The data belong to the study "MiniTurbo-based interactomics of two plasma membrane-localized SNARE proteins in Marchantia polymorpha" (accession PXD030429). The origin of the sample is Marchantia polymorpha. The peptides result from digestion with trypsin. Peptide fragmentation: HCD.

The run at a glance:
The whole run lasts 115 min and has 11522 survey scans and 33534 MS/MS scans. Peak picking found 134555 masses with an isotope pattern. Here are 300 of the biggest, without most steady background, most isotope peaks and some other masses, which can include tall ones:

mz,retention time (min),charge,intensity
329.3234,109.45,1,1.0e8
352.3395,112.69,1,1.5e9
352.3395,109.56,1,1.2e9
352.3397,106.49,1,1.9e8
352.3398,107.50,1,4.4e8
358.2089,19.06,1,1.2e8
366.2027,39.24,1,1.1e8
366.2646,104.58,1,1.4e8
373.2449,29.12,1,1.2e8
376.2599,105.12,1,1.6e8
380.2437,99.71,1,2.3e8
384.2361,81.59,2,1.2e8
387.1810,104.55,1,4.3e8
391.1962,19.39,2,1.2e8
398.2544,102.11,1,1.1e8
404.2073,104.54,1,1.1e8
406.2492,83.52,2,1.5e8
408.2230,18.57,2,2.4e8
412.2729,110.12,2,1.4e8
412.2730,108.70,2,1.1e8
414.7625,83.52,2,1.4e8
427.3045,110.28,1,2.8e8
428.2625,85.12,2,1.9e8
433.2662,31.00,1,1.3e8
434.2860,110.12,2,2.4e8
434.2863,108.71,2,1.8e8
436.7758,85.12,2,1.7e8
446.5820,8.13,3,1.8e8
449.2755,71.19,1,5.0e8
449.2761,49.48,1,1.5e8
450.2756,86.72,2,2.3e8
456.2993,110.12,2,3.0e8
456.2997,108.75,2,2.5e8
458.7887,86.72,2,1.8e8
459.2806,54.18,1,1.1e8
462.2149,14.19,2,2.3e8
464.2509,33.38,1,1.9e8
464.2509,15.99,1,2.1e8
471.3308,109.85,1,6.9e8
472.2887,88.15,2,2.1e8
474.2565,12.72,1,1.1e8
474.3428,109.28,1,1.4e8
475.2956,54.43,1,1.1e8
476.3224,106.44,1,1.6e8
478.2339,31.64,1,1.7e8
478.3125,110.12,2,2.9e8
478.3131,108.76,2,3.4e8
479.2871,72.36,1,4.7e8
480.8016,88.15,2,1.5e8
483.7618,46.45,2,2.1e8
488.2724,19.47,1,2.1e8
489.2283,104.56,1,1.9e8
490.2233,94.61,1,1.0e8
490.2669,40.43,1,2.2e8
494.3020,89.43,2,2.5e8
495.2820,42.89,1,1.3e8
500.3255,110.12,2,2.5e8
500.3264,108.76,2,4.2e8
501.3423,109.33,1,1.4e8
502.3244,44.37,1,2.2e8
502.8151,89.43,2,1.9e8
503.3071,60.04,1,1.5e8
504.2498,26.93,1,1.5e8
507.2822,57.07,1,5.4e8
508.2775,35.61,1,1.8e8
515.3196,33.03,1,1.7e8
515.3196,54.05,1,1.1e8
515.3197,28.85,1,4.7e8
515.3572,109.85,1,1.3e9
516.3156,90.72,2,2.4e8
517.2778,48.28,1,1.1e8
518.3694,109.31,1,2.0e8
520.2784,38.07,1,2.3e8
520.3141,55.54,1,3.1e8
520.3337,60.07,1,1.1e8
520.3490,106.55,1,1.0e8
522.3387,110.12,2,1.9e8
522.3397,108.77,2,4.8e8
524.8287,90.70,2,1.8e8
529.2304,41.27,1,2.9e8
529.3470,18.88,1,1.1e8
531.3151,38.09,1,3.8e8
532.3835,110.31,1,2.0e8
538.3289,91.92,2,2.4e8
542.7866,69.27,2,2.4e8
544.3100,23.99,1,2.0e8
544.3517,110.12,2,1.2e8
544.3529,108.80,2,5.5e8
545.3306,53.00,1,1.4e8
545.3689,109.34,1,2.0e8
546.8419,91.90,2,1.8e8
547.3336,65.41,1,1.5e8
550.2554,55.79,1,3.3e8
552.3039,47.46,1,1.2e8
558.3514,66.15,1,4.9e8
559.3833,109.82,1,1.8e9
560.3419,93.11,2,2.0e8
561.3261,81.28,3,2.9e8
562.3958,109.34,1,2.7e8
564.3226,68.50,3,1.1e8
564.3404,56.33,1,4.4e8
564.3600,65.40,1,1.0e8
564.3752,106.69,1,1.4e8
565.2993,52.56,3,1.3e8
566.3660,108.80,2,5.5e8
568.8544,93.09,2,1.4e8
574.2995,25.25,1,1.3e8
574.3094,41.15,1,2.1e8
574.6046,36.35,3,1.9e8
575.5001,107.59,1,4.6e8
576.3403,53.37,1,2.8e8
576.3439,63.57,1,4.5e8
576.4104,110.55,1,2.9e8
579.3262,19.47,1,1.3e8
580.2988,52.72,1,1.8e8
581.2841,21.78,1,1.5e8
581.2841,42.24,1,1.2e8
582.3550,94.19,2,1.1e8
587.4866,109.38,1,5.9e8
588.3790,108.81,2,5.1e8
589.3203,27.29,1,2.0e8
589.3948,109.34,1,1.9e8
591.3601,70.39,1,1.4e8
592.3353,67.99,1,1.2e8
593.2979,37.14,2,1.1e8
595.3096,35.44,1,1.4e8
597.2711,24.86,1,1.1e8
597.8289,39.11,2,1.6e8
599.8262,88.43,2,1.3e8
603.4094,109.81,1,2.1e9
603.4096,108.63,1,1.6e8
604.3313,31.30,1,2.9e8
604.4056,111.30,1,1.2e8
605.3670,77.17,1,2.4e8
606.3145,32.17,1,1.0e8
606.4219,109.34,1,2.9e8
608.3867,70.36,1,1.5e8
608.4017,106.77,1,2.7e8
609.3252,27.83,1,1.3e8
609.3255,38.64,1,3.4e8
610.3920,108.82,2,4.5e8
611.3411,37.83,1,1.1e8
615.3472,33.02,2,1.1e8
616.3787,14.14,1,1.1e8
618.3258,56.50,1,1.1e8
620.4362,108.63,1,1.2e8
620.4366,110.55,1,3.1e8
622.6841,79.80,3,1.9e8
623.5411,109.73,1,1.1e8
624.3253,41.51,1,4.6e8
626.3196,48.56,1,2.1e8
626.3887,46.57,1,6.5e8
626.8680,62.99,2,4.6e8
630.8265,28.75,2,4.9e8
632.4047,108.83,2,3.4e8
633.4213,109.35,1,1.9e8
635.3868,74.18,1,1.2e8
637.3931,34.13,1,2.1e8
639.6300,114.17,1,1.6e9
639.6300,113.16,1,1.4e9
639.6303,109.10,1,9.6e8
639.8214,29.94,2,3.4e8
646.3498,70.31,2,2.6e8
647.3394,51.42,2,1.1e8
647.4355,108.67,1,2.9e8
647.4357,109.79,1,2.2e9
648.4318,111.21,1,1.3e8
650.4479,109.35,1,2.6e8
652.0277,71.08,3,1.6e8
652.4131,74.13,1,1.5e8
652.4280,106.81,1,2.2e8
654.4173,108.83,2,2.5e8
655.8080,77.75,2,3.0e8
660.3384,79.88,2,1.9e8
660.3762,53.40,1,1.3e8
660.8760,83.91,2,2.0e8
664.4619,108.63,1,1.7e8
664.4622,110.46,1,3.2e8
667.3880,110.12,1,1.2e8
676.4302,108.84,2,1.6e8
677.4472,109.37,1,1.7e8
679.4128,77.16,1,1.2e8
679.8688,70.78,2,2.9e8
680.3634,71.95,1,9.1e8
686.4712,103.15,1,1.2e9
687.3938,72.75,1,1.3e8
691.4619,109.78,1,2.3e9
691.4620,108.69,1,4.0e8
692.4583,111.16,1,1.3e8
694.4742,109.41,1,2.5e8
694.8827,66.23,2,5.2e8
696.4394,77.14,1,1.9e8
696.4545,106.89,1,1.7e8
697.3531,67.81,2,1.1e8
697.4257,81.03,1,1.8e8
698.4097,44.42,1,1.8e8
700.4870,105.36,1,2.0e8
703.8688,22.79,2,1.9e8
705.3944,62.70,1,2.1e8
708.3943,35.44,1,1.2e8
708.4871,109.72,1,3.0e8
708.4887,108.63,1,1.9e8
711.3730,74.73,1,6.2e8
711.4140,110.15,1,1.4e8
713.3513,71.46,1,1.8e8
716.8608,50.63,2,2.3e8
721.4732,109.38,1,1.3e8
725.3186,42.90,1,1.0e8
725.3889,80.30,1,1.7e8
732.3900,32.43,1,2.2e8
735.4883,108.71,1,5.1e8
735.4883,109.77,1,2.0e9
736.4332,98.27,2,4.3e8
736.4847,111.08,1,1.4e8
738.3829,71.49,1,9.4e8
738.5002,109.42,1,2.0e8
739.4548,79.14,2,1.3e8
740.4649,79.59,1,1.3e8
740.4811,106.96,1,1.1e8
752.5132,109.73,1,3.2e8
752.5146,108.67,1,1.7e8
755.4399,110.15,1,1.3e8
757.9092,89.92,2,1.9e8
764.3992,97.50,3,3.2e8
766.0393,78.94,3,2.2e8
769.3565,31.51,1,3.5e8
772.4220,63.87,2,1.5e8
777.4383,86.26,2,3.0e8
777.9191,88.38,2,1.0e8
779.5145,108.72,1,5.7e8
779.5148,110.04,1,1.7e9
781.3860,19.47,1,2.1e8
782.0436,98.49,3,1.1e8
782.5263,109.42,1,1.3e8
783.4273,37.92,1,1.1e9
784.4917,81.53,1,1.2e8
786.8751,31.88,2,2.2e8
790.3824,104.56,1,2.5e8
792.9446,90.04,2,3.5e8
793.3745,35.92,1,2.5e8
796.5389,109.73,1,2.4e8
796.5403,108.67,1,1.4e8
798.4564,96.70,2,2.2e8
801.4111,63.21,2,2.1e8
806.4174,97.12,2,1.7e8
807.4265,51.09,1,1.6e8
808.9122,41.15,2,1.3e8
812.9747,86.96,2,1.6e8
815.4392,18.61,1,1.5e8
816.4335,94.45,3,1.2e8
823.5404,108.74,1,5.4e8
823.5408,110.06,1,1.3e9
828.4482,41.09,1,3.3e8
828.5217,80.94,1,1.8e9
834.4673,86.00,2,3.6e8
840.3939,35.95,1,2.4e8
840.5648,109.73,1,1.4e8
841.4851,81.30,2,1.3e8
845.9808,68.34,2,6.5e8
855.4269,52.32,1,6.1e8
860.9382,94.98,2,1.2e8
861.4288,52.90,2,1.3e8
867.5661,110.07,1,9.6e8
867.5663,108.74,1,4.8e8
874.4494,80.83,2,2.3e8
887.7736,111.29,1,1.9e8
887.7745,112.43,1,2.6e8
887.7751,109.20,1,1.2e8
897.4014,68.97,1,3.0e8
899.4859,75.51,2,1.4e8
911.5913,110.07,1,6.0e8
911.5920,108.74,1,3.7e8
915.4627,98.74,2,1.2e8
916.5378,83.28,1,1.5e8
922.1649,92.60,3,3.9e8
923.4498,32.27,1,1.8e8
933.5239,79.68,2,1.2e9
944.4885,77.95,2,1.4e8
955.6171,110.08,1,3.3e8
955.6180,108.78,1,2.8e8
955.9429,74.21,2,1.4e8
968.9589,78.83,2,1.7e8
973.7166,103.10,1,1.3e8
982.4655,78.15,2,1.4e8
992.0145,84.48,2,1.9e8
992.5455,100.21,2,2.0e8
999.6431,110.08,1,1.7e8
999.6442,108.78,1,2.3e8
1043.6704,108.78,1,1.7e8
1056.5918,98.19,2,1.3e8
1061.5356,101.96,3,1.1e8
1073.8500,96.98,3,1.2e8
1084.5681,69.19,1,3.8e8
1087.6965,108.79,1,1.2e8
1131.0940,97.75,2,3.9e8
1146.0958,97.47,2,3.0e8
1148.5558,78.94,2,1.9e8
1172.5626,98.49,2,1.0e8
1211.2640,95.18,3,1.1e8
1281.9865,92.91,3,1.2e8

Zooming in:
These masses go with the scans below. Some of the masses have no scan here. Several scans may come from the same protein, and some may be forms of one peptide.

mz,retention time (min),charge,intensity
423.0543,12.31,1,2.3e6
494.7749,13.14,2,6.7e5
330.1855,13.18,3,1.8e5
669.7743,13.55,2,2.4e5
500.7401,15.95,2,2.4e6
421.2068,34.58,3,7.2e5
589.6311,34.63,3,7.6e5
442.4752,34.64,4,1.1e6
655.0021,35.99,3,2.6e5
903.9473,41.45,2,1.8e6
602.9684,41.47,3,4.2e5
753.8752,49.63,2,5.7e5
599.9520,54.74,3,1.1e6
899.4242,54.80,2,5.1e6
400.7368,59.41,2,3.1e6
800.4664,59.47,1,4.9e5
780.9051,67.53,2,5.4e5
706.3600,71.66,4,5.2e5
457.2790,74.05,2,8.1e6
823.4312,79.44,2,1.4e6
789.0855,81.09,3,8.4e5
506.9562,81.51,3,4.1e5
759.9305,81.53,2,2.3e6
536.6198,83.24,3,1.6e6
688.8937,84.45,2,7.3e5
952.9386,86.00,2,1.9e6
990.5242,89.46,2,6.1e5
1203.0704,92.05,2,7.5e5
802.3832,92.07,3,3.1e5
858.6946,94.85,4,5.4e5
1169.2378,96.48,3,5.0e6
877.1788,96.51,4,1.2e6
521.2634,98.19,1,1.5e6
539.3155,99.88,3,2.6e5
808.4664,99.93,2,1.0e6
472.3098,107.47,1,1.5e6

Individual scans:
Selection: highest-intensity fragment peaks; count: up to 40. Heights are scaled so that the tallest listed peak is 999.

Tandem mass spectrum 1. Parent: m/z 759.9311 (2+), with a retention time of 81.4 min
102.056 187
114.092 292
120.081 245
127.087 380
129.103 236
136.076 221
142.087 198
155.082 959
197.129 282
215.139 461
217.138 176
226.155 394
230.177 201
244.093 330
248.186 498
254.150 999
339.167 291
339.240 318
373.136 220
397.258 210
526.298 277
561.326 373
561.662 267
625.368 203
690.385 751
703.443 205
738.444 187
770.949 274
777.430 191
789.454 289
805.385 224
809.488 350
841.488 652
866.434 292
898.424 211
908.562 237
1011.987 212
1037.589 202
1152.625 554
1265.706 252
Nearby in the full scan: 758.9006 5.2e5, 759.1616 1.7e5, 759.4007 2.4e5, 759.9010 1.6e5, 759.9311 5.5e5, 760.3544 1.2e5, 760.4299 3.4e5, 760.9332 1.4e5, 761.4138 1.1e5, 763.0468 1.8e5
Fragment assignments:
y(3) +HLK 397.258
y(4) +E 526.298
y(5) +V 625.368
y(6) +L 738.444
y(7) +A 809.488
y(8) +V 908.562
y(9) +E 1037.589
y(10) +D 1152.625
y(11) +I 1265.706
b(2) +GP 155.082
b(3) +V 254.150
y(1)-H2O 129.103
a(2) 127.087
a(3) 226.155
imm E 102.056
Sequences that fit:
  GPVIDEVALVEHLK	high, 99%

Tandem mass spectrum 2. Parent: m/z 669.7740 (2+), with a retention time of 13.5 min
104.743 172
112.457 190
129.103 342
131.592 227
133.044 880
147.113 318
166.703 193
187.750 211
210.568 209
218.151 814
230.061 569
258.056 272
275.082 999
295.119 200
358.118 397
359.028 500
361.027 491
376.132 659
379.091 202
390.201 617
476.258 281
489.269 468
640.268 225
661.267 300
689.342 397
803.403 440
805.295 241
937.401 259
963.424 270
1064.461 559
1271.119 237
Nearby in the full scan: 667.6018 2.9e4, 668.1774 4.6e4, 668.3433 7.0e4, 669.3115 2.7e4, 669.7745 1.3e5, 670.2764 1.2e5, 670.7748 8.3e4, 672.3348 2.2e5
Fragment assignments:
y(1) +K 147.113
y(2) +A 218.151
y(4) +GD 390.201
y(5) +V 489.269
y(7) +AE 689.342
y(8) +N 803.403
y(9) +C[Carbamidomethyl] 963.424
y(10) +T 1064.461
b(2) +C[Carbamidomethyl]N 275.082
b(3) +T 376.132
y(1)-H2O 129.103
b(2)-NH3 258.056
b(3)-H2O 358.118
a(1) 133.044
precursor-NH3(2+) 661.267
Sequences that fit:
  C[Carbamidomethyl]NTC[Carbamidomethyl]NAEVGDAK	high, 99%

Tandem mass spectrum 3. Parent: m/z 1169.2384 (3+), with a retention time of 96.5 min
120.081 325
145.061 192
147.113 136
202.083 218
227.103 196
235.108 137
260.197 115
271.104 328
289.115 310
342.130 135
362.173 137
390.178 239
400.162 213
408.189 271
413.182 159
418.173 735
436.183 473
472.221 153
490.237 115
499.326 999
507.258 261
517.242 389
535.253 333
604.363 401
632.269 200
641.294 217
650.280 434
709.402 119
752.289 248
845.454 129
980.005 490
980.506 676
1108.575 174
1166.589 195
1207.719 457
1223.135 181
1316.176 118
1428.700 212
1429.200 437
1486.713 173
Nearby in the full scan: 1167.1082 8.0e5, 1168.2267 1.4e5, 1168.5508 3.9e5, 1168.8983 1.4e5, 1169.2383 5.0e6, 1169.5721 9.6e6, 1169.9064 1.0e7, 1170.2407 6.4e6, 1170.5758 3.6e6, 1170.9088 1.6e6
Fragment assignments:
y(1) +K 147.113
y(2) +L 260.197
y(5) +PAA 499.326
y(12) 1207.719
y(12)(2+) 604.363
y(16)(2+) 845.454
y(19)(2+) +PGD 980.005
y(22)(2+) +GSL 1108.575
b(2) +SG 145.061
b(3) +G 202.083
b(4) +S 289.115
b(5) +F 436.183
b(6) +V 535.253
b(7) +D 650.280
b(4)-H2O 271.104
b(5)-H2O 418.173
b(6)-H2O 517.242
b(7)-H2O 632.269
a(5) 408.189
a(6) 507.258
int. PE 227.103
int. SF 235.108
int. DPE 342.130
int. FVD 362.173
int. PEW 413.182
int. WLDG 472.221
int. PEWLD 641.294
imm F 120.081
y(19)(2+) isotope 980.506
Sequences that fit:
  SGGSFVDPEWLDGSLPGDYGFDPLGLGRDPAALK	fairly high, 90%

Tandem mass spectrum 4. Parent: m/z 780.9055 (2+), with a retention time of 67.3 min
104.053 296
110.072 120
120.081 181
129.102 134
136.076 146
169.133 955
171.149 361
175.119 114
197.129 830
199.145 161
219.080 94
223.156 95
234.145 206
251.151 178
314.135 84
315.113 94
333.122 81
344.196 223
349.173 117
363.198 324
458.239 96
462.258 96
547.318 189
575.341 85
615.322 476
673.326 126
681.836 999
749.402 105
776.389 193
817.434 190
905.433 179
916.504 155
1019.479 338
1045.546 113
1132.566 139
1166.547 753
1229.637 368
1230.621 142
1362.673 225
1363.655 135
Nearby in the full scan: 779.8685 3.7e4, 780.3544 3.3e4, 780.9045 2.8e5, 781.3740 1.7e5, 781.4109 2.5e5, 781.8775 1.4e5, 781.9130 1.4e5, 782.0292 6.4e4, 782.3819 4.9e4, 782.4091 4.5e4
Fragment assignments:
y(1) +R 175.119
y(3) +ST 363.198
y(5) +AI 547.318
y(7) +ND 776.389
y(8) +E 905.433
y(9) +N 1019.479
y(10) +F 1166.547
y(12) +PV 1362.673
y(12)(2+) 681.836
b(2) +VV 199.145
y(12)-NH3(2+) 673.326
a(2) 171.149
int. VP-CO 169.133
int. VP 197.129
int. PVF 344.196
int. PVFN 458.239
imm F 120.081
Sequences that fit:
  VVPVFNENDAISTR	high, 99%
Probable co-eluting peptide: MSNPSEVNQLLDSK, charge 2, m/z 781.38; its peaks: b(2) 219.080, y(2) 234.145, b(3) 333.122, y(3) 349.173, y(4) 462.258, y(5) 575.341, y(11) 1229.637

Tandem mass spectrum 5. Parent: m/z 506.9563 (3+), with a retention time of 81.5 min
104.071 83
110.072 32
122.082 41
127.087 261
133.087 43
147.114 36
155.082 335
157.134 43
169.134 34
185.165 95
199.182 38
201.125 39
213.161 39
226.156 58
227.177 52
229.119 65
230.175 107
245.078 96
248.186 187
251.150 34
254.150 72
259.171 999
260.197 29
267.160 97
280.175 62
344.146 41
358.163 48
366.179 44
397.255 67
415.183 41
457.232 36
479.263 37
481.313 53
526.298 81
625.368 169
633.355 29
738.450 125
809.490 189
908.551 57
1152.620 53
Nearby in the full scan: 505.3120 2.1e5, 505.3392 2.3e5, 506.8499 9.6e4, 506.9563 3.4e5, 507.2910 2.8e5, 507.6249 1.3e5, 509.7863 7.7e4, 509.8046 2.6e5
Same neutral mass as scan 1, in a different charge state and at about the same time. Shared peaks include scan 1's b(3), y(3), y(4), y(5), y(6), y(7), y(8) and y(10).
Fragment assignments:
y(1) +K 147.114
y(2) +L 260.197
y(3) +H 397.255
y(4) +E 526.298
y(5) +V 625.368
y(6) +L 738.450
y(7) +A 809.490
y(8) +V 908.551
y(10) +DE 1152.620
y(11)(2+) +I 633.355
b(2) +GP 155.082
b(3) +V 254.150
a(2) 127.087
a(3) 226.156
int. DEV 344.146
int. IDE 358.163
int. VEH 366.179
int. DEVA 415.183
int. VIDE 457.232
int. LVEH 479.263
imm H 110.072
Sequences that fit:
  GPVIDEVALVEHLK	high, 99%

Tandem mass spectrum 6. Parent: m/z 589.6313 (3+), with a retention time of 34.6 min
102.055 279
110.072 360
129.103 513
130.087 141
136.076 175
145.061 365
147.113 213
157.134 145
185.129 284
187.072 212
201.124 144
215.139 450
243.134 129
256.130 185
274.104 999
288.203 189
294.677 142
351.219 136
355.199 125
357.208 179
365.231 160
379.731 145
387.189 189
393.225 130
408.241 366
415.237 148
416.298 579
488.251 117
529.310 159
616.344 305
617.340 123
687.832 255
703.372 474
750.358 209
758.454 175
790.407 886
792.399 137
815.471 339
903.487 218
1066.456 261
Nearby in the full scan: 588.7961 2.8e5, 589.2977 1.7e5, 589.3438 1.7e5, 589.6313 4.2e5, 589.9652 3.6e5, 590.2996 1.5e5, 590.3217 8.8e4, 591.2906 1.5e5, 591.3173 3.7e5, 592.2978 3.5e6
Fragment assignments:
y(1) +K 147.113
y(3) +LR 416.298
y(5)(2+) +GD 294.677
y(6)(2+) +L 351.219
y(7) +G 758.454
y(7)(2+) 379.731
y(8) +G 815.471
y(8)(2+) 408.241
y(15)(2+) 687.832
b(2) +LA 185.129
b(4) +AH 393.225
b(9) 750.358
b(13) 1066.456
y(1)-H2O 129.103
y(1)-NH3 130.087
a(2) 157.134
a(4) 365.231
int. ADS 274.104
imm H 110.072
Sequences that fit:
  LAAHGGGADSDGGLGDLRK	high, 99%

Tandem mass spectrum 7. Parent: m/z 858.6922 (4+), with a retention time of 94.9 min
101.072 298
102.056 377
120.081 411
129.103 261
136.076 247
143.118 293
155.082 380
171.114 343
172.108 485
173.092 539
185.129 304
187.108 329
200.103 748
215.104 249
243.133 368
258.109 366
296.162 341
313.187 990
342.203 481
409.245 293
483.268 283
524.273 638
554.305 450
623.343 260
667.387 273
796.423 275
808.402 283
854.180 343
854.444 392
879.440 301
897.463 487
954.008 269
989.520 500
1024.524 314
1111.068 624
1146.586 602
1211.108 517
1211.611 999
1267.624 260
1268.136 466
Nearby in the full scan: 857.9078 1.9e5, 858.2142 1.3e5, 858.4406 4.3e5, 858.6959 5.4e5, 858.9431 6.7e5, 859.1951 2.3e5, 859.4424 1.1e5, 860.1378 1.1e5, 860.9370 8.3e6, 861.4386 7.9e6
Fragment assignments:
y(4) 483.268
y(5) +A 554.305
y(6) +I 667.387
y(7) +E 796.423
y(9) +DL 1024.524
y(21)(2+) 1146.586
y(22)(2+) +E 1211.108
y(23)(2+) +L 1267.624
b(2) +QA 200.103
b(3) +L 313.187
b(9) 897.463
b(18)(2+) 954.008
b(19)(2+) +A 989.520
b(21)(2+) +EN 1111.068
y(1)-H2O 129.103
b(3)-NH3 296.162
b(4)-NH3 409.245
b(5)-NH3 524.273
b(6)-NH3 623.343
b(9)-H2O 879.440
a(1) 101.072
a(2) 172.108
precursor-NH3(4+) 854.180
int. VA-CO 143.118
int. VA 171.114
int. AL 185.129
int. DV-CO 187.108
int. DV 215.104
int. LE 243.133
int. ADA 258.109
int. LLD 342.203
imm E 102.056
y(22)(2+) isotope 1211.611
y(23)(2+) isotope 1268.136
Sequences that fit:
  QALLDVADALEANEALIRAENDADLEIAHQAK isolated at M+1	fairly high, 90%

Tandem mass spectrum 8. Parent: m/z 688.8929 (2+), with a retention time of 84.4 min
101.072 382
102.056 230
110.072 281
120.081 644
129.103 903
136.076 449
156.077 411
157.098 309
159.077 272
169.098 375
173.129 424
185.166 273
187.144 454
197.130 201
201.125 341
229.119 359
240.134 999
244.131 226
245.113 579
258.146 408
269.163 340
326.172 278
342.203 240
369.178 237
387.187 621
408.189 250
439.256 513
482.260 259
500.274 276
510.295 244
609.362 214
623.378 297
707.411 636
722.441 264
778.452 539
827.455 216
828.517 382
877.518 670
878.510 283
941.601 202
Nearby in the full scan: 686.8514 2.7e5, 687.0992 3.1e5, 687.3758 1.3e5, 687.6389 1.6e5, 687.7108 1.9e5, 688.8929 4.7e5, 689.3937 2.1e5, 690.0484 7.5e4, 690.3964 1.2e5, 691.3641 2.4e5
Fragment assignments:
y(8) 828.517
y(9) +I 941.601
b(2) +TG 159.077
y(1)-H2O 129.103
imm Y 136.076
Sequences that fit:
  TGGGYIGGDLLLLK	low, 60%
  anything else	low, 40%

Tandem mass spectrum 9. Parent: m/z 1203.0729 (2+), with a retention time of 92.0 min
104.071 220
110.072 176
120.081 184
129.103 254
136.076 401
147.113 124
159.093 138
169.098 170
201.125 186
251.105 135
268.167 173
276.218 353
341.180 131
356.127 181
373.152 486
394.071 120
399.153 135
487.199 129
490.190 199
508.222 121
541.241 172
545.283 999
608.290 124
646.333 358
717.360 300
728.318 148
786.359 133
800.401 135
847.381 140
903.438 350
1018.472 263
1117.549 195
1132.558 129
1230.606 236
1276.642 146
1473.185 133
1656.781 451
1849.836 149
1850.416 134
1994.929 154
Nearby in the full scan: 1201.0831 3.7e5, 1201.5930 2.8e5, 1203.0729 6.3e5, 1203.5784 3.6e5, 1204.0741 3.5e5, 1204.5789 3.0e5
Fragment assignments:
y(4) 545.283
y(5) +T 646.333
y(6) +A 717.360
y(7) +W 903.438
y(8) +D 1018.472
y(9) +V 1117.549
y(10) +L 1230.606
y(14) 1656.781
b(3) +WAD 373.152
imm Y 136.076
imm W 159.093
Sequences that fit:
  WADYVNPNSQLVDWATPWSR	fairly high, 90%

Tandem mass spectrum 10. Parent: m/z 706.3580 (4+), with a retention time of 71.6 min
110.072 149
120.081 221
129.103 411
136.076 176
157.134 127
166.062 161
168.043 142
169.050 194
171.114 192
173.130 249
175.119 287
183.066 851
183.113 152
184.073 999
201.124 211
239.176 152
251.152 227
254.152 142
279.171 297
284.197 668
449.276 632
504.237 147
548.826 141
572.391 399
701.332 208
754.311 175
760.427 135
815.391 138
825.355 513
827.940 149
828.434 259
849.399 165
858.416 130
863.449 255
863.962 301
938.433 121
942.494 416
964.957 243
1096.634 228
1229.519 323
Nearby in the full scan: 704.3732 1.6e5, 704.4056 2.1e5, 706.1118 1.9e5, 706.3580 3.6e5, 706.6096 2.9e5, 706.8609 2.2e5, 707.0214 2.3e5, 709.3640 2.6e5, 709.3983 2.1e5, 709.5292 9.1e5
Fragment assignments:
y(1) +R 175.119
y(5) 572.391
y(10) 1096.634
y(10)(2+) 548.826
y(15)(2+) 827.940
y(16)(2+) +A 863.449
y(18)(2+) +SA 942.494
b(2) +IH 251.152
b(6) 754.311
b(7) +A 825.355
b(8) +L 938.433
b(9)-H2O(2+) 504.237
int. VAL 284.197
imm H 110.072
y(15)(2+) isotope 828.434
Sequences that fit:
  IHEC[Carbamidomethyl]DVALSAADEDKAPENALGLVKR isolated at M+1	fairly high, 90%

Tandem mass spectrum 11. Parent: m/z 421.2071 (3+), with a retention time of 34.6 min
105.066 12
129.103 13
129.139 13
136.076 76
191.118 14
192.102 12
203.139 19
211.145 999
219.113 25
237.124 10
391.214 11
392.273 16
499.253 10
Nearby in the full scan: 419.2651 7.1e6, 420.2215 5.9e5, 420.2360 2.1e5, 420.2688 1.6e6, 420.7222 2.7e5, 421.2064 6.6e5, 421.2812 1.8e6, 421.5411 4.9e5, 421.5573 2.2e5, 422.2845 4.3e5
Fragment assignments:
y(6)(2+) 391.214
y(8)(2+) +TD 499.253
a(2) 237.124
imm Y 136.076
Sequences that fit:
  YTTDYDKLSR	low, 60%
  anything else	low, 40%

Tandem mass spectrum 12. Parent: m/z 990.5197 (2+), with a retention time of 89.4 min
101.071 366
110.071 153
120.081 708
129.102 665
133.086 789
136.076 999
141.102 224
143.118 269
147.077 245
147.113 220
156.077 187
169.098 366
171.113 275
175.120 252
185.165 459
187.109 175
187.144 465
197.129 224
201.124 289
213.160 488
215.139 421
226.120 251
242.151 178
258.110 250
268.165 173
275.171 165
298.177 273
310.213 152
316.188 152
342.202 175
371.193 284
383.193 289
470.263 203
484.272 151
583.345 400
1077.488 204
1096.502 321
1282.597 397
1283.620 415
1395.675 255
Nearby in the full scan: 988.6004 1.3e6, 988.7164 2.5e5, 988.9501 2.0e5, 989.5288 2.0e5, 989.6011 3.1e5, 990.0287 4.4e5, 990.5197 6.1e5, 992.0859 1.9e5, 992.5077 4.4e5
Fragment assignments:
y(1) +K 147.113
y(10) 1096.502
y(12) +SV 1282.597
y(13) +I 1395.675
b(2) +VL 213.160
b(3) +E 342.202
b(4) +Q 470.263
b(5) +L 583.345
y(1)-H2O 129.102
y(2)-NH3 201.124
a(2) 185.165
int. LEQ 371.193
imm Q 101.071
imm F 120.081
Sequences that fit:
  VLEQLISVDFSDTEALAK isolated at M+2	medium, 70%
  anything else	very low, 30%

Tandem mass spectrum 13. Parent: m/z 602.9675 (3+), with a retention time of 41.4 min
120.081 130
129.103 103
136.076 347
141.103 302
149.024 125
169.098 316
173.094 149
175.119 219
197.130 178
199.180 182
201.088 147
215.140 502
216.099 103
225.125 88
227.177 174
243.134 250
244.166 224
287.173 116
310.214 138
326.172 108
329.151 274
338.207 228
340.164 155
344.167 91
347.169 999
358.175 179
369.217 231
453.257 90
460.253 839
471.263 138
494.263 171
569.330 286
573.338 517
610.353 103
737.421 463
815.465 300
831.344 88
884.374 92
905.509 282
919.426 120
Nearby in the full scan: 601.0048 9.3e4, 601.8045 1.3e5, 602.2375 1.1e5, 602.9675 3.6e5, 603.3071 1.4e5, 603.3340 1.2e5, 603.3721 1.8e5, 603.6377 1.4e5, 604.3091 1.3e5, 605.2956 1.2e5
Fragment assignments:
y(2) +PK 244.166
y(5) +PVE 569.330
y(7) +PA 737.421
y(7)(2+) 369.217
y(9) +PA 905.509
y(9)(2+) 453.257
b(2) +AT 173.094
b(10) 831.344
y(1)-H2O 129.103
b(11)-H2O 884.374
Sequences that fit:
  ATEGASGAADAPAPAPVEPK	fairly high, 90%

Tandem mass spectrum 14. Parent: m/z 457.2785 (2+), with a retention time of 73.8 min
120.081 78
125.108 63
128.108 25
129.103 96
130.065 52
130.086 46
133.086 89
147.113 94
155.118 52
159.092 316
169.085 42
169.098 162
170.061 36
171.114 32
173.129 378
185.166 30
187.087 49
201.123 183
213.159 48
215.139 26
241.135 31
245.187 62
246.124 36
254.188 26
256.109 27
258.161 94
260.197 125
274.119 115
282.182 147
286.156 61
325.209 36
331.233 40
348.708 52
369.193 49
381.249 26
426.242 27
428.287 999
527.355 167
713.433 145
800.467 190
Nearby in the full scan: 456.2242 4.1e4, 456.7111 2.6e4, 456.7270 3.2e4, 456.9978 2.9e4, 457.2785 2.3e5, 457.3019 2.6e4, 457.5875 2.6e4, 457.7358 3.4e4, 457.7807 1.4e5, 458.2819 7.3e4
Fragment assignments:
y(1) +K 147.113
y(2) +I 260.197
y(3) +A 331.233
y(4) +P 428.287
y(5) +V 527.355
y(6) +W 713.433
y(7) +S 800.467
b(2) +LS 201.123
y(1)-H2O 129.103
y(1)-NH3 130.086
y(6)-NH3(2+) 348.708
b(3)-H2O 369.193
a(2) 173.129
int. PA 169.098
int. SW-CO 246.124
int. SW-H2O 256.109
int. WV-CO 258.161
int. SW 274.119
int. PAI 282.182
int. WV 286.156
int. VPAI 381.249
imm W 159.092
Sequences that fit:
  LSWVPAIK	high, 99%

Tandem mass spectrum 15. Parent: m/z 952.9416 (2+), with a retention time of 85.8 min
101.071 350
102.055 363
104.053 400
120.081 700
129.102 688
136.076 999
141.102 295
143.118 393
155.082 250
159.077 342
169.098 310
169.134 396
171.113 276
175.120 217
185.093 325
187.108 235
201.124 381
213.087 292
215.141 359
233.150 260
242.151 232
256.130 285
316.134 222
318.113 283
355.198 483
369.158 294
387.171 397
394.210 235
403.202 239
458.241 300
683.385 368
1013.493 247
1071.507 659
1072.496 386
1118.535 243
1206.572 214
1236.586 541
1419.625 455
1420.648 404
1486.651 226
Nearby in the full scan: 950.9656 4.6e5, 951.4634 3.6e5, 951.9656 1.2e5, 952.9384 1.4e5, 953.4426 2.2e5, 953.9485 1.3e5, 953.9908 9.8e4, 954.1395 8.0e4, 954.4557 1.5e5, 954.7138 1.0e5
Fragment assignments:
y(1) +R 175.120
b(2) +TG 159.077
b(3) +P 256.130
b(4) +V 355.198
imm M 104.053
Sequences that fit:
  TGPVMDGDC[Carbamidomethyl]RSSPVDRR	low, 55%
  LGAENSLDDAVTATSDGTAP	very low, 15%
  anything else	very low, 30%

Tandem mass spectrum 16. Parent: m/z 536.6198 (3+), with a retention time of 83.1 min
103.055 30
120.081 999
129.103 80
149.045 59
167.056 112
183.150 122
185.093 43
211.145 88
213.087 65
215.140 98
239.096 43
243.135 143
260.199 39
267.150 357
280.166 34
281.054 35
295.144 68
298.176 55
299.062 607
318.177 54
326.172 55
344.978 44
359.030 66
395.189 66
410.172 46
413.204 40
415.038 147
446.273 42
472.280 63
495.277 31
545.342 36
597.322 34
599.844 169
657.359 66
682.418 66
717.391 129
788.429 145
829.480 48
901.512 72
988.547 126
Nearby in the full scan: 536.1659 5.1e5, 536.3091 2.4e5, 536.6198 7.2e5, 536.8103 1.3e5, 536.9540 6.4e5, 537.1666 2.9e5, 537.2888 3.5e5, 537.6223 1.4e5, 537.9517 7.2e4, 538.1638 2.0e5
Fragment assignments:
y(3) +NGK 318.177
y(4) +K 446.273
y(5) +V 545.342
y(7) +GD 717.391
y(8) +A 788.429
y(9) +L 901.512
y(10) +S 988.547
y(12)(2+) +PL 599.844
y(13)(2+) +D 657.359
b(2) +FF 295.144
b(3) +D 410.172
y(1)-H2O 129.103
a(2) 267.150
int. PL-CO 183.150
int. DP-CO 185.093
int. PL 211.145
int. DP 213.087
int. PLS-H2O 280.166
int. PLS 298.176
int. DPL 326.172
int. DPLS 413.204
imm F 120.081
Sequences that fit:
  FFDPLSLAGDVKNGK	high, 99%

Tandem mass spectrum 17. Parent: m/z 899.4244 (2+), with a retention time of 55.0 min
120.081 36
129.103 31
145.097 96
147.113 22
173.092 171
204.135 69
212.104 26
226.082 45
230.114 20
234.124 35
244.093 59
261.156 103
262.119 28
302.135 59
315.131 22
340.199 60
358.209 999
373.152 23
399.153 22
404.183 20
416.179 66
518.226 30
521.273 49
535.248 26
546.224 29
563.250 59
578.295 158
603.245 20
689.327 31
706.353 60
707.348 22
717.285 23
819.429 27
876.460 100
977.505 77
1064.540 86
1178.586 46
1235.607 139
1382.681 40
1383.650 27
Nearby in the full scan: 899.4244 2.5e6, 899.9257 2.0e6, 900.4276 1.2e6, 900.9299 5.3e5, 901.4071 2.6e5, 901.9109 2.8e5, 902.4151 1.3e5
Fragment assignments:
y(1) +K 147.113
y(2) +G 204.135
y(3) +G 261.156
y(4) +P 358.209
y(5) +Y 521.273
y(6) +G 578.295
y(7) +Q 706.353
y(9) +GL 876.460
y(10) +T 977.505
y(11) +S 1064.540
y(12) +N 1178.586
y(13) +G 1235.607
y(14) +F 1382.681
b(2) +TA 173.092
b(3) +E 302.135
b(4) +N 416.179
b(5) +F 563.250
y(1)-H2O 129.103
y(4)-H2O 340.199
y(7)-NH3 689.327
b(4)-NH3 399.153
b(5)-NH3 546.224
b(6)-NH3 603.245
b(7)-NH3 717.285
a(2) 145.097
int. PGG 212.104
int. EN-H2O 226.082
int. NF-CO 234.124
int. EN 244.093
int. NF 262.119
int. AEN 315.131
imm F 120.081
Sequences that fit:
  TAENFGNSTGLQGYPGGK	high, 99%

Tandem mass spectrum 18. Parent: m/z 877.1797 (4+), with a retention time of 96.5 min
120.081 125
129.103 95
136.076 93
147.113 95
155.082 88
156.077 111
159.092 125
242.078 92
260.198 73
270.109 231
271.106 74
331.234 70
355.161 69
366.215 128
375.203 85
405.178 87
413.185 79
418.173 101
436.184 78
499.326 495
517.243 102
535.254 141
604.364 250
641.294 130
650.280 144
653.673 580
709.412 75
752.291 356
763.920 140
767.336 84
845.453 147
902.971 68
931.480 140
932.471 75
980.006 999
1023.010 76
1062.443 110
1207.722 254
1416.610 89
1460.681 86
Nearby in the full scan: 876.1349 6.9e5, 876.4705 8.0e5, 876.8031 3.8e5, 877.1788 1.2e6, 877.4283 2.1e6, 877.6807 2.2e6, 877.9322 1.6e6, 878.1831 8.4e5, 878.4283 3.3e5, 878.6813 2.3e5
Same neutral mass as scan 3, at another charge and at about the same time. Recurring here: scan 3's b(7), y(1), y(2), y(5), y(12), y(12)(2+), y(16)(2+) and y(19)(2+).
Fragment assignments:
y(1) +K 147.113
y(2) +L 260.198
y(3) +A 331.234
y(5) +PA 499.326
y(12) 1207.722
y(12)(2+) 604.364
y(15)(2+) +GFD 763.920
y(16)(2+) +Y 845.453
y(17)(2+) +D 902.971
y(18)(2+) +G 931.480
y(19)(2+) +P 980.006
y(19)(3+) 653.673
b(5) 436.184
b(6) +V 535.254
b(7) +D 650.280
y(1)-H2O 129.103
b(4)-H2O 271.106
b(5)-H2O 418.173
b(6)-H2O 517.243
b(14)-H2O 1416.610
int. PG 155.082
int. PGD 270.109
int. DPAA 355.161
int. PEW 413.185
int. PEWLD 641.294
imm F 120.081
imm Y 136.076
imm W 159.092
Sequences that fit:
  SGGSFVDPEWLDGSLPGDYGFDPLGLGRDPAALK	fairly high, 90%

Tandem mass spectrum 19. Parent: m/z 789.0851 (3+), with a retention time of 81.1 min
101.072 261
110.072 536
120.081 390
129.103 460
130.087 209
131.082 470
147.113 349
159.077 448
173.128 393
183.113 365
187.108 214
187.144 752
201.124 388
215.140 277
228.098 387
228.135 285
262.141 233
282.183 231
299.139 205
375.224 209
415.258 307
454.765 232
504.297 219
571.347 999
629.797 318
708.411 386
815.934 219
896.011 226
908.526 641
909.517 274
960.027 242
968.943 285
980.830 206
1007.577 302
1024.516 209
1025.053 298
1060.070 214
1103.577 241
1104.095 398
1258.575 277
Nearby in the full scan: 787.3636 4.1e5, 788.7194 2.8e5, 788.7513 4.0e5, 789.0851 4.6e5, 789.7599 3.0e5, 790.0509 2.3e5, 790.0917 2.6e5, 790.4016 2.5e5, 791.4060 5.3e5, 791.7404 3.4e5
Fragment assignments:
y(1) +K 147.113
y(2) +D 262.141
y(3) +L 375.224
y(5) +PV 571.347
y(6) +H 708.411
y(8) +SL 908.526
y(8)(2+) 454.765
y(9) +V 1007.577
y(9)(2+) 504.297
y(17)(2+) 960.027
y(19)(2+) +AE 1060.070
y(20)(2+) +S 1103.577
b(2) +AS 159.077
b(12) 1258.575
b(12)(2+) 629.797
y(1)-H2O 129.103
y(1)-NH3 130.087
b(3)-H2O 228.098
b(4)-H2O 299.139
a(2) 131.082
int. SL-CO 173.128
int. SL-H2O 183.113
int. VS 187.108
int. SL 201.124
imm H 110.072
Sequences that fit:
  ASSAEEVLREADVVSLHPVLDK isolated at M+1	high, 99%

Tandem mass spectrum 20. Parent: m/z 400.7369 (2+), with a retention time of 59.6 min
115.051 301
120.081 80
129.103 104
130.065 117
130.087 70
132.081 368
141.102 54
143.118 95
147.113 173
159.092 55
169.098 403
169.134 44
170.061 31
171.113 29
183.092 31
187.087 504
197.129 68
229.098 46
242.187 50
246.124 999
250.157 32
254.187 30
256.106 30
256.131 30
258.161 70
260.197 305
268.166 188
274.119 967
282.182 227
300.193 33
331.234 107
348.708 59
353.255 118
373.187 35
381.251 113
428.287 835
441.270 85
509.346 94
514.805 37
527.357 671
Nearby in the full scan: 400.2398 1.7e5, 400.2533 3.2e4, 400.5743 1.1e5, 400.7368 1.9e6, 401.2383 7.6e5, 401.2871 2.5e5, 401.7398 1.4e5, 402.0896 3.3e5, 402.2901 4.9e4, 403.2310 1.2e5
Compared with scan 14, this peptide measures about 113.08 Da lighter. Shared peaks include scan 14's y(1), y(2), y(3), y(4) and y(5).
Fragment assignments:
y(1) +K 147.113
y(2) +I 260.197
y(3) +A 331.234
y(4) +P 428.287
y(5) +V 527.357
b(2) +SW 274.119
b(3) +V 373.187
y(1)-H2O 129.103
y(1)-NH3 130.087
y(2)-H2O 242.187
y(6)-NH3(2+) 348.708
b(2)-H2O 256.106
a(2) 246.124
int. PA-CO 141.102
int. PA 169.098
int. VP-CO 169.134
int. VP 197.129
int. VPA 268.166
int. PAI 282.182
int. VPAI 381.251
imm W 159.092
Sequences that fit:
  SWVPAIK	high, 99%

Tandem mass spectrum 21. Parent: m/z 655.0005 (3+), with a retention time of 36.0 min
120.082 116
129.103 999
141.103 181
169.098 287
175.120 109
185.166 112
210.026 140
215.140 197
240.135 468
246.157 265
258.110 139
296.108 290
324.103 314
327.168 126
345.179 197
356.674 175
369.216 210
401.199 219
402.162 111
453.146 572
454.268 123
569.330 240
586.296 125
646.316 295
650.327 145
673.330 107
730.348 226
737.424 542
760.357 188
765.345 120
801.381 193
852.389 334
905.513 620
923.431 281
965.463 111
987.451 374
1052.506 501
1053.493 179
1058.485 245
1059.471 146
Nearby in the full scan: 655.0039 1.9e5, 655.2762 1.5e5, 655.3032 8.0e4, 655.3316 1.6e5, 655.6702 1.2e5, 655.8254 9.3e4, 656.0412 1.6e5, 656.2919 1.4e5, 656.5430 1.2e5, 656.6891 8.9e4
Relative to scan 13, this peptide measures about 156.10 Da heavier. Shared peaks include that scan's y(5), y(7), y(7)(2+) and y(9). Shifted by that mass: that scan's b(10) to 987.451 (b(11) here).
Fragment assignments:
y(5) 569.330
y(7) +PA 737.424
y(7)(2+) 369.216
y(9) +PA 905.513
b(6) 586.296
b(7) +S 673.330
b(8) +G 730.348
b(9) +A 801.381
b(9)(2+) 401.199
b(11) +AD 987.451
b(12) +A 1058.485
y(1)-H2O 129.103
y(4)-H2O 454.268
b(8)-H2O(2+) 356.674
int. APA 240.135
int. EGA 258.110
Sequences that fit:
  RATEGASGAADAPAPAPVEPK	fairly high, 90%
Probable co-eluting peptide: EKSLSDQFEAR, charge 2, m/z 655.32; its peaks: y(1) 175.120, y(2) 246.157, b(3) 345.179, y(5) 650.327, y(7) 852.389, y(9) 1052.506

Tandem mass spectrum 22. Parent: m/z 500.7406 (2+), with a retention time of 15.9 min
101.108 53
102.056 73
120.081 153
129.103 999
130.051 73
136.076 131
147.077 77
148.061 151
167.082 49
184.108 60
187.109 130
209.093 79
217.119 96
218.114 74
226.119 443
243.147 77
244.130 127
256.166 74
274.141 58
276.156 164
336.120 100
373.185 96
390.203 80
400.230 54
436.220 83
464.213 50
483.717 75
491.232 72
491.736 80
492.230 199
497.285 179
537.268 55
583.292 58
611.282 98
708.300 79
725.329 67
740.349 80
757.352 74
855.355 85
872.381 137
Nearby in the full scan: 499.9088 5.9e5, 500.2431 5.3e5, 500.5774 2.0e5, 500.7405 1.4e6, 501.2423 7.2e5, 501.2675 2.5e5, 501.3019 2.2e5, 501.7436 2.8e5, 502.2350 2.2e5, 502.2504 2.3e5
Fragment assignments:
y(1) +E 148.061
y(2) +K 276.156
y(3) +N 390.203
y(4) +F 537.268
y(6) +GY 757.352
y(7) +D 872.381
b(2) +KD 244.130
b(4) +GY 464.213
b(5) +F 611.282
b(6) +N 725.329
y(1)-H2O 130.051
y(7)-NH3 855.355
b(2)-H2O 226.119
b(6)-NH3 708.300
a(1) 101.108
a(4) 436.220
a(5) 583.292
precursor-H2O(2+) 491.736
precursor-NH3(2+) 492.230
int. NK 243.147
int. DGY 336.120
imm E 102.056
imm F 120.081
imm Y 136.076
Sequences that fit:
  KDGYFNKE	high, 99%

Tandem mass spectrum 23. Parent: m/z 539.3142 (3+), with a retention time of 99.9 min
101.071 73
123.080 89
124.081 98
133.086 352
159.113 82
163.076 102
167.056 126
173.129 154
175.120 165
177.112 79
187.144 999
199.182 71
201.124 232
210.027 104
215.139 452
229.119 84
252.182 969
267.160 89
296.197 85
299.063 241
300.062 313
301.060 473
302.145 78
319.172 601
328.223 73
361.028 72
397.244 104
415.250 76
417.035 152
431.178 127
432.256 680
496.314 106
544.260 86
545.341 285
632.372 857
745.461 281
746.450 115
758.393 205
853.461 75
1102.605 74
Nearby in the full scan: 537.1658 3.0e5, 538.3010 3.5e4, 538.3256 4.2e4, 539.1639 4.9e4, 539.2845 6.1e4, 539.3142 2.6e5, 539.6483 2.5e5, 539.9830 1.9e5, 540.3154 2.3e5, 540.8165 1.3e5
Fragment assignments:
y(1) +R 175.120
y(3) +GS 319.172
y(4) +I 432.256
y(5) +L 545.341
y(6) +S 632.372
y(7) +L 745.461
y(10) +EDI 1102.605
b(2) +TI 215.139
b(3) +L 328.223
b(4) +S 415.250
b(7) +VED 758.393
y(3)-NH3 302.145
b(4)-H2O 397.244
b(5)-H2O 496.314
b(8)-H2O 853.461
a(2) 187.144
int. LS-CO 173.129
int. LS 201.124
int. VE 229.119
int. SVED 431.178
Sequences that fit:
  TILSVEDILSLIGSR	high, 99%

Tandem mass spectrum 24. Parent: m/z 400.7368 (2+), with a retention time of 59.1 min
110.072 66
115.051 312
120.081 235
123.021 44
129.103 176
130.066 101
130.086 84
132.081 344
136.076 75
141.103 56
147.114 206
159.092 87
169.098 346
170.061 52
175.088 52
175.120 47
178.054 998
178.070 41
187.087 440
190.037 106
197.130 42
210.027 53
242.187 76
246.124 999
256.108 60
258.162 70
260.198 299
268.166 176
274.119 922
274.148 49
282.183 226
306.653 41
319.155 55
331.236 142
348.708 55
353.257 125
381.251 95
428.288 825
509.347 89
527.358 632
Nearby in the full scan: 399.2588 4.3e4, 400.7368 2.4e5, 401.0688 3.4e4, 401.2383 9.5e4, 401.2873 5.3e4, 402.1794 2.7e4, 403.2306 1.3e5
Same precursor as scan 20. The peaks in common include that scan's b(2), y(1), y(2), y(3), y(4) and y(5).
Fragment assignments:
y(1) +K 147.114
y(2) +I 260.198
y(3) +A 331.236
y(4) +P 428.288
y(5) +V 527.358
b(2) +SW 274.119
y(1)-H2O 129.103
y(1)-NH3 130.086
y(2)-H2O 242.187
y(6)-NH3(2+) 348.708
b(2)-H2O 256.108
a(2) 246.124
int. PA-CO 141.103
int. PA 169.098
int. VP 197.130
int. VPA 268.166
int. PAI 282.183
int. VPAI 381.251
imm W 159.092
Sequences that fit:
  SWVPAIK	high, 99%

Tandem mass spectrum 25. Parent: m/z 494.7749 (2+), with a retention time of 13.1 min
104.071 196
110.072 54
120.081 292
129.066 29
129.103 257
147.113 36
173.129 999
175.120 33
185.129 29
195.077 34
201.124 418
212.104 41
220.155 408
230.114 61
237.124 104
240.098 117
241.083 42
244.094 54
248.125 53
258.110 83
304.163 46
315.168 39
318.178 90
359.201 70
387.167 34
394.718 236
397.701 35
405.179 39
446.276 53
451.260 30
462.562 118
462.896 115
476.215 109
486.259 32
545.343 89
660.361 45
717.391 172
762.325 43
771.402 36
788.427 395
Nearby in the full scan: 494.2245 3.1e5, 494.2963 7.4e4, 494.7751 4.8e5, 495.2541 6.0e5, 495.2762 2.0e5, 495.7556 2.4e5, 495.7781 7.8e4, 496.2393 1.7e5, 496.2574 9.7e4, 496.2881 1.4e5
Relative to scan 16, this peptide measures about 619.30 Da lighter. The peaks in common include that scan's y(3), y(4), y(5), y(7) and y(8).
Fragment assignments:
y(1) +K 147.113
y(3) +NG 318.178
y(4) +K 446.276
y(5) +V 545.343
y(7) +GD 717.391
y(7)(2+) 359.201
y(8) +A 788.427
y(8)(2+) 394.718
y(9)(2+) +L 451.260
b(2) +SL 201.124
y(1)-H2O 129.103
y(8)-NH3 771.402
a(2) 173.129
precursor-NH3(2+) 486.259
int. AG 129.066
int. LA 185.129
int. AGD 244.094
Sequences that fit:
  SLAGDVKNGK	high, 99%

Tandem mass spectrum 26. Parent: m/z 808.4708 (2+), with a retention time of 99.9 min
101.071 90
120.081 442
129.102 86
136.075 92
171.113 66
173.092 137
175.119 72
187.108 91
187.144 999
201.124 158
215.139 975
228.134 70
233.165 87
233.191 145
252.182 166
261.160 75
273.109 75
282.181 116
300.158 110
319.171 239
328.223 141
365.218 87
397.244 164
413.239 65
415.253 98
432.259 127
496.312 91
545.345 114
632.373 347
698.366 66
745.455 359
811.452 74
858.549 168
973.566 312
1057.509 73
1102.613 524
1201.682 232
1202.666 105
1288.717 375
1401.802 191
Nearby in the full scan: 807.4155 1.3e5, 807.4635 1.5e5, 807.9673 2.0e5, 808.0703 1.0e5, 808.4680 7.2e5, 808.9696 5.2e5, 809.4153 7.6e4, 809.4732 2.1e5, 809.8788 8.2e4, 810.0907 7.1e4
The same neutral mass as scan 23, at another charge and at about the same time. Recurring here: scan 23's b(4), y(1), y(3), y(4), y(5), y(6), y(7) and y(10).
Fragment assignments:
y(1) +R 175.119
y(3) +GS 319.171
y(4) +I 432.259
y(5) +L 545.345
y(6) +S 632.373
y(7) +L 745.455
y(8) +I 858.549
y(9) +D 973.566
y(10) +E 1102.613
y(11) +V 1201.682
y(12) +S 1288.717
y(13) +L 1401.802
b(2) +TI 215.139
b(3) +L 328.223
b(4) +S 415.253
b(4)-H2O 397.244
b(5)-H2O 496.312
a(2) 187.144
int. IG 171.113
int. SV 187.108
int. LS 201.124
Sequences that fit:
  TILSVEDILSLIGSR	high, 99%

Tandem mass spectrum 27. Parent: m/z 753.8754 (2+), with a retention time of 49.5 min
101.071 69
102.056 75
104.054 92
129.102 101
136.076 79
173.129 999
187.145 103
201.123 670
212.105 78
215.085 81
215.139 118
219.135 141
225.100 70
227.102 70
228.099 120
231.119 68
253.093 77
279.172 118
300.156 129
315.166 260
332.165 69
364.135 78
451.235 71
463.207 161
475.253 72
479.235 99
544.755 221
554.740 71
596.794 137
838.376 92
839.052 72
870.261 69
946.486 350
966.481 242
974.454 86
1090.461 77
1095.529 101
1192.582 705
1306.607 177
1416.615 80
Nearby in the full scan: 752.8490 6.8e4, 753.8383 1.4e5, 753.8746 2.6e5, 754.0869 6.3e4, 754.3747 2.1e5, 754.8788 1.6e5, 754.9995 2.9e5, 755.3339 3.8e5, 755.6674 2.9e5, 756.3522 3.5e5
Fragment assignments:
y(2) +IS 219.135
y(8) 966.481
y(9) +E 1095.529
y(10) +P 1192.582
y(10)(2+) 596.794
b(2) +TV 201.123
b(3) +N 315.166
a(2) 173.129
int. TI-CO 187.145
int. TI 215.139
int. PE 227.102
int. PYTI 475.253
imm E 102.056
imm Y 136.076
Sequences that fit:
  TVNPETERPYTIS	fairly high, 85%
  anything else	very low, 15%

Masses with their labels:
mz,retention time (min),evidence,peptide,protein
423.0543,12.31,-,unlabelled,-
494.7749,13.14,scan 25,SLAGDVKNGK,"Chlorophyll a-b binding protein, chloroplastic (A0A176VZD6)"
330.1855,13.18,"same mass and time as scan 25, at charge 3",SLAGDVKNGK,"Chlorophyll a-b binding protein, chloroplastic (A0A176VZD6)"
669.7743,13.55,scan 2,C[Carbamidomethyl]NTC[Carbamidomethyl]NAEVGDAK,U1-type domain-containing protein (A0A176VPC7)
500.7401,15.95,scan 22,KDGYFNKE,Photosystem I subunit O (A0A176VGC9)
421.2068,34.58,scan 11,YTTDYDKLSR (uncertain),"Chlorophyll a-b binding protein, chloroplastic (A0A176VZD6), if the peptide is right"
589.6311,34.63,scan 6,LAAHGGGADSDGGLGDLRK,G domain-containing protein (A0A176VCC6)
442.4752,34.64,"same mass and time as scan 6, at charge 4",LAAHGGGADSDGGLGDLRK,G domain-containing protein (A0A176VCC6)
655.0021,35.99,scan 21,RATEGASGAADAPAPAPVEPK,G domain-containing protein (A0A176VCC6)
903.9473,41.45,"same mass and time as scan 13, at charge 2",ATEGASGAADAPAPAPVEPK,G domain-containing protein (A0A176VCC6)
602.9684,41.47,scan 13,ATEGASGAADAPAPAPVEPK,G domain-containing protein (A0A176VCC6)
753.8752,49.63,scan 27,TVNPETERPYTIS,U1-type domain-containing protein (A0A176VPC7)
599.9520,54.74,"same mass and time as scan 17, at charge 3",TAENFGNSTGLQGYPGGK,"Chlorophyll a-b binding protein, chloroplastic (A0A176VZD6)"
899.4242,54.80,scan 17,TAENFGNSTGLQGYPGGK,"Chlorophyll a-b binding protein, chloroplastic (A0A176VZD6)"
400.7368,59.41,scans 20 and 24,SWVPAIK,"Chlorophyll a-b binding protein, chloroplastic (A0A176VZD6)"
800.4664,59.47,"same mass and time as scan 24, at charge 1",SWVPAIK,"Chlorophyll a-b binding protein, chloroplastic (A0A176VZD6)"
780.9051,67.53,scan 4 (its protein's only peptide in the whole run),VVPVFNENDAISTR,Uncharacterized protein (A0A176WD93) (rests on one peptide)
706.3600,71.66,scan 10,IHEC[Carbamidomethyl]DVALSAADEDKAPENALGLVKR isolated at M+1,G domain-containing protein (A0A176VCC6)
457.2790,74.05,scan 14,LSWVPAIK,"Chlorophyll a-b binding protein, chloroplastic (A0A176VZD6)"
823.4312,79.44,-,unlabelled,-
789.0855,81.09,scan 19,ASSAEEVLREADVVSLHPVLDK isolated at M+1,glycerate dehydrogenase (A0A176WGK2)
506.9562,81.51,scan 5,GPVIDEVALVEHLK,glycerate dehydrogenase (A0A176WGK2)
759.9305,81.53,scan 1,GPVIDEVALVEHLK,glycerate dehydrogenase (A0A176WGK2)
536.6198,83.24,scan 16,FFDPLSLAGDVKNGK,"Chlorophyll a-b binding protein, chloroplastic (A0A176VZD6)"
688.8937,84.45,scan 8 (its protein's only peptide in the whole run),TGGGYIGGDLLLLK (uncertain),"Magnesium transporter (A0A176VUS9), if the peptide is right (rests on one peptide)"
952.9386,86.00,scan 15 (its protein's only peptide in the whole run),TGPVMDGDC[Carbamidomethyl]RSSPVDRR (uncertain),"Uncharacterized protein (A0A176VFV2), if the peptide is right (rests on one peptide)"
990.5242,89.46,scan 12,VLEQLISVDFSDTEALAK isolated at M+2 (uncertain),"G domain-containing protein (A0A176VCC6), if the peptide is right"
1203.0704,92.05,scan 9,WADYVNPNSQLVDWATPWSR,"Chlorophyll a-b binding protein, chloroplastic (A0A176VZD6)"
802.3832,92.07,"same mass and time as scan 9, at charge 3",WADYVNPNSQLVDWATPWSR,"Chlorophyll a-b binding protein, chloroplastic (A0A176VZD6)"
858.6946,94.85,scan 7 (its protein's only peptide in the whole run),QALLDVADALEANEALIRAENDADLEIAHQAK isolated at M+1,Uncharacterized protein (A0A176WD93) (rests on one peptide)
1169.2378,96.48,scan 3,SGGSFVDPEWLDGSLPGDYGFDPLGLGRDPAALK,"Chlorophyll a-b binding protein, chloroplastic (A0A176VZD6)"
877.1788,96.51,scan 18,SGGSFVDPEWLDGSLPGDYGFDPLGLGRDPAALK,"Chlorophyll a-b binding protein, chloroplastic (A0A176VZD6)"
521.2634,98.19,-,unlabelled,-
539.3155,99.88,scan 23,TILSVEDILSLIGSR,glycerate dehydrogenase (A0A176WGK2)
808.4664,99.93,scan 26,TILSVEDILSLIGSR,glycerate dehydrogenase (A0A176WGK2)
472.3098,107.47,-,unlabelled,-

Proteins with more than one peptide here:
- Scans 1, 5, 19, 23 and 26: 3 peptides of glycerate dehydrogenase (AXG93_3384s1960, A0A176WGK2). These scans cover residues 47-61, 281-302 and 328-341 of its 463 residues.
- Scans 2 and 27: 2 peptides of U1-type domain-containing protein (AXG93_2035s1540, A0A176VPC7). These scans cover residues 121-133 and 324-335 of its 383 residues.
- Scans 3, 9, 14, 16, 17, 18, 20, 24 and 25: 7 peptides of Chlorophyll a-b binding protein, chloroplastic (AXG93_3457s1140, A0A176VZD6). These scans cover residues 66-107 and 172-224 of its 269 residues. Scan 11 may belong here too.
- Scans 4 and 7: 2 peptides of Uncharacterized protein (AXG93_4201s1430, A0A176WD93). These scans cover residues 324-337 and 494-525 of its 909 residues.
- Scans 6, 10, 13 and 21: 4 peptides of G domain-containing protein (AXG93_625s1030, A0A176VCC6). These scans cover residues 170-195, 200-220 and 230-248 of its 636 residues. Scan 12 may belong here too.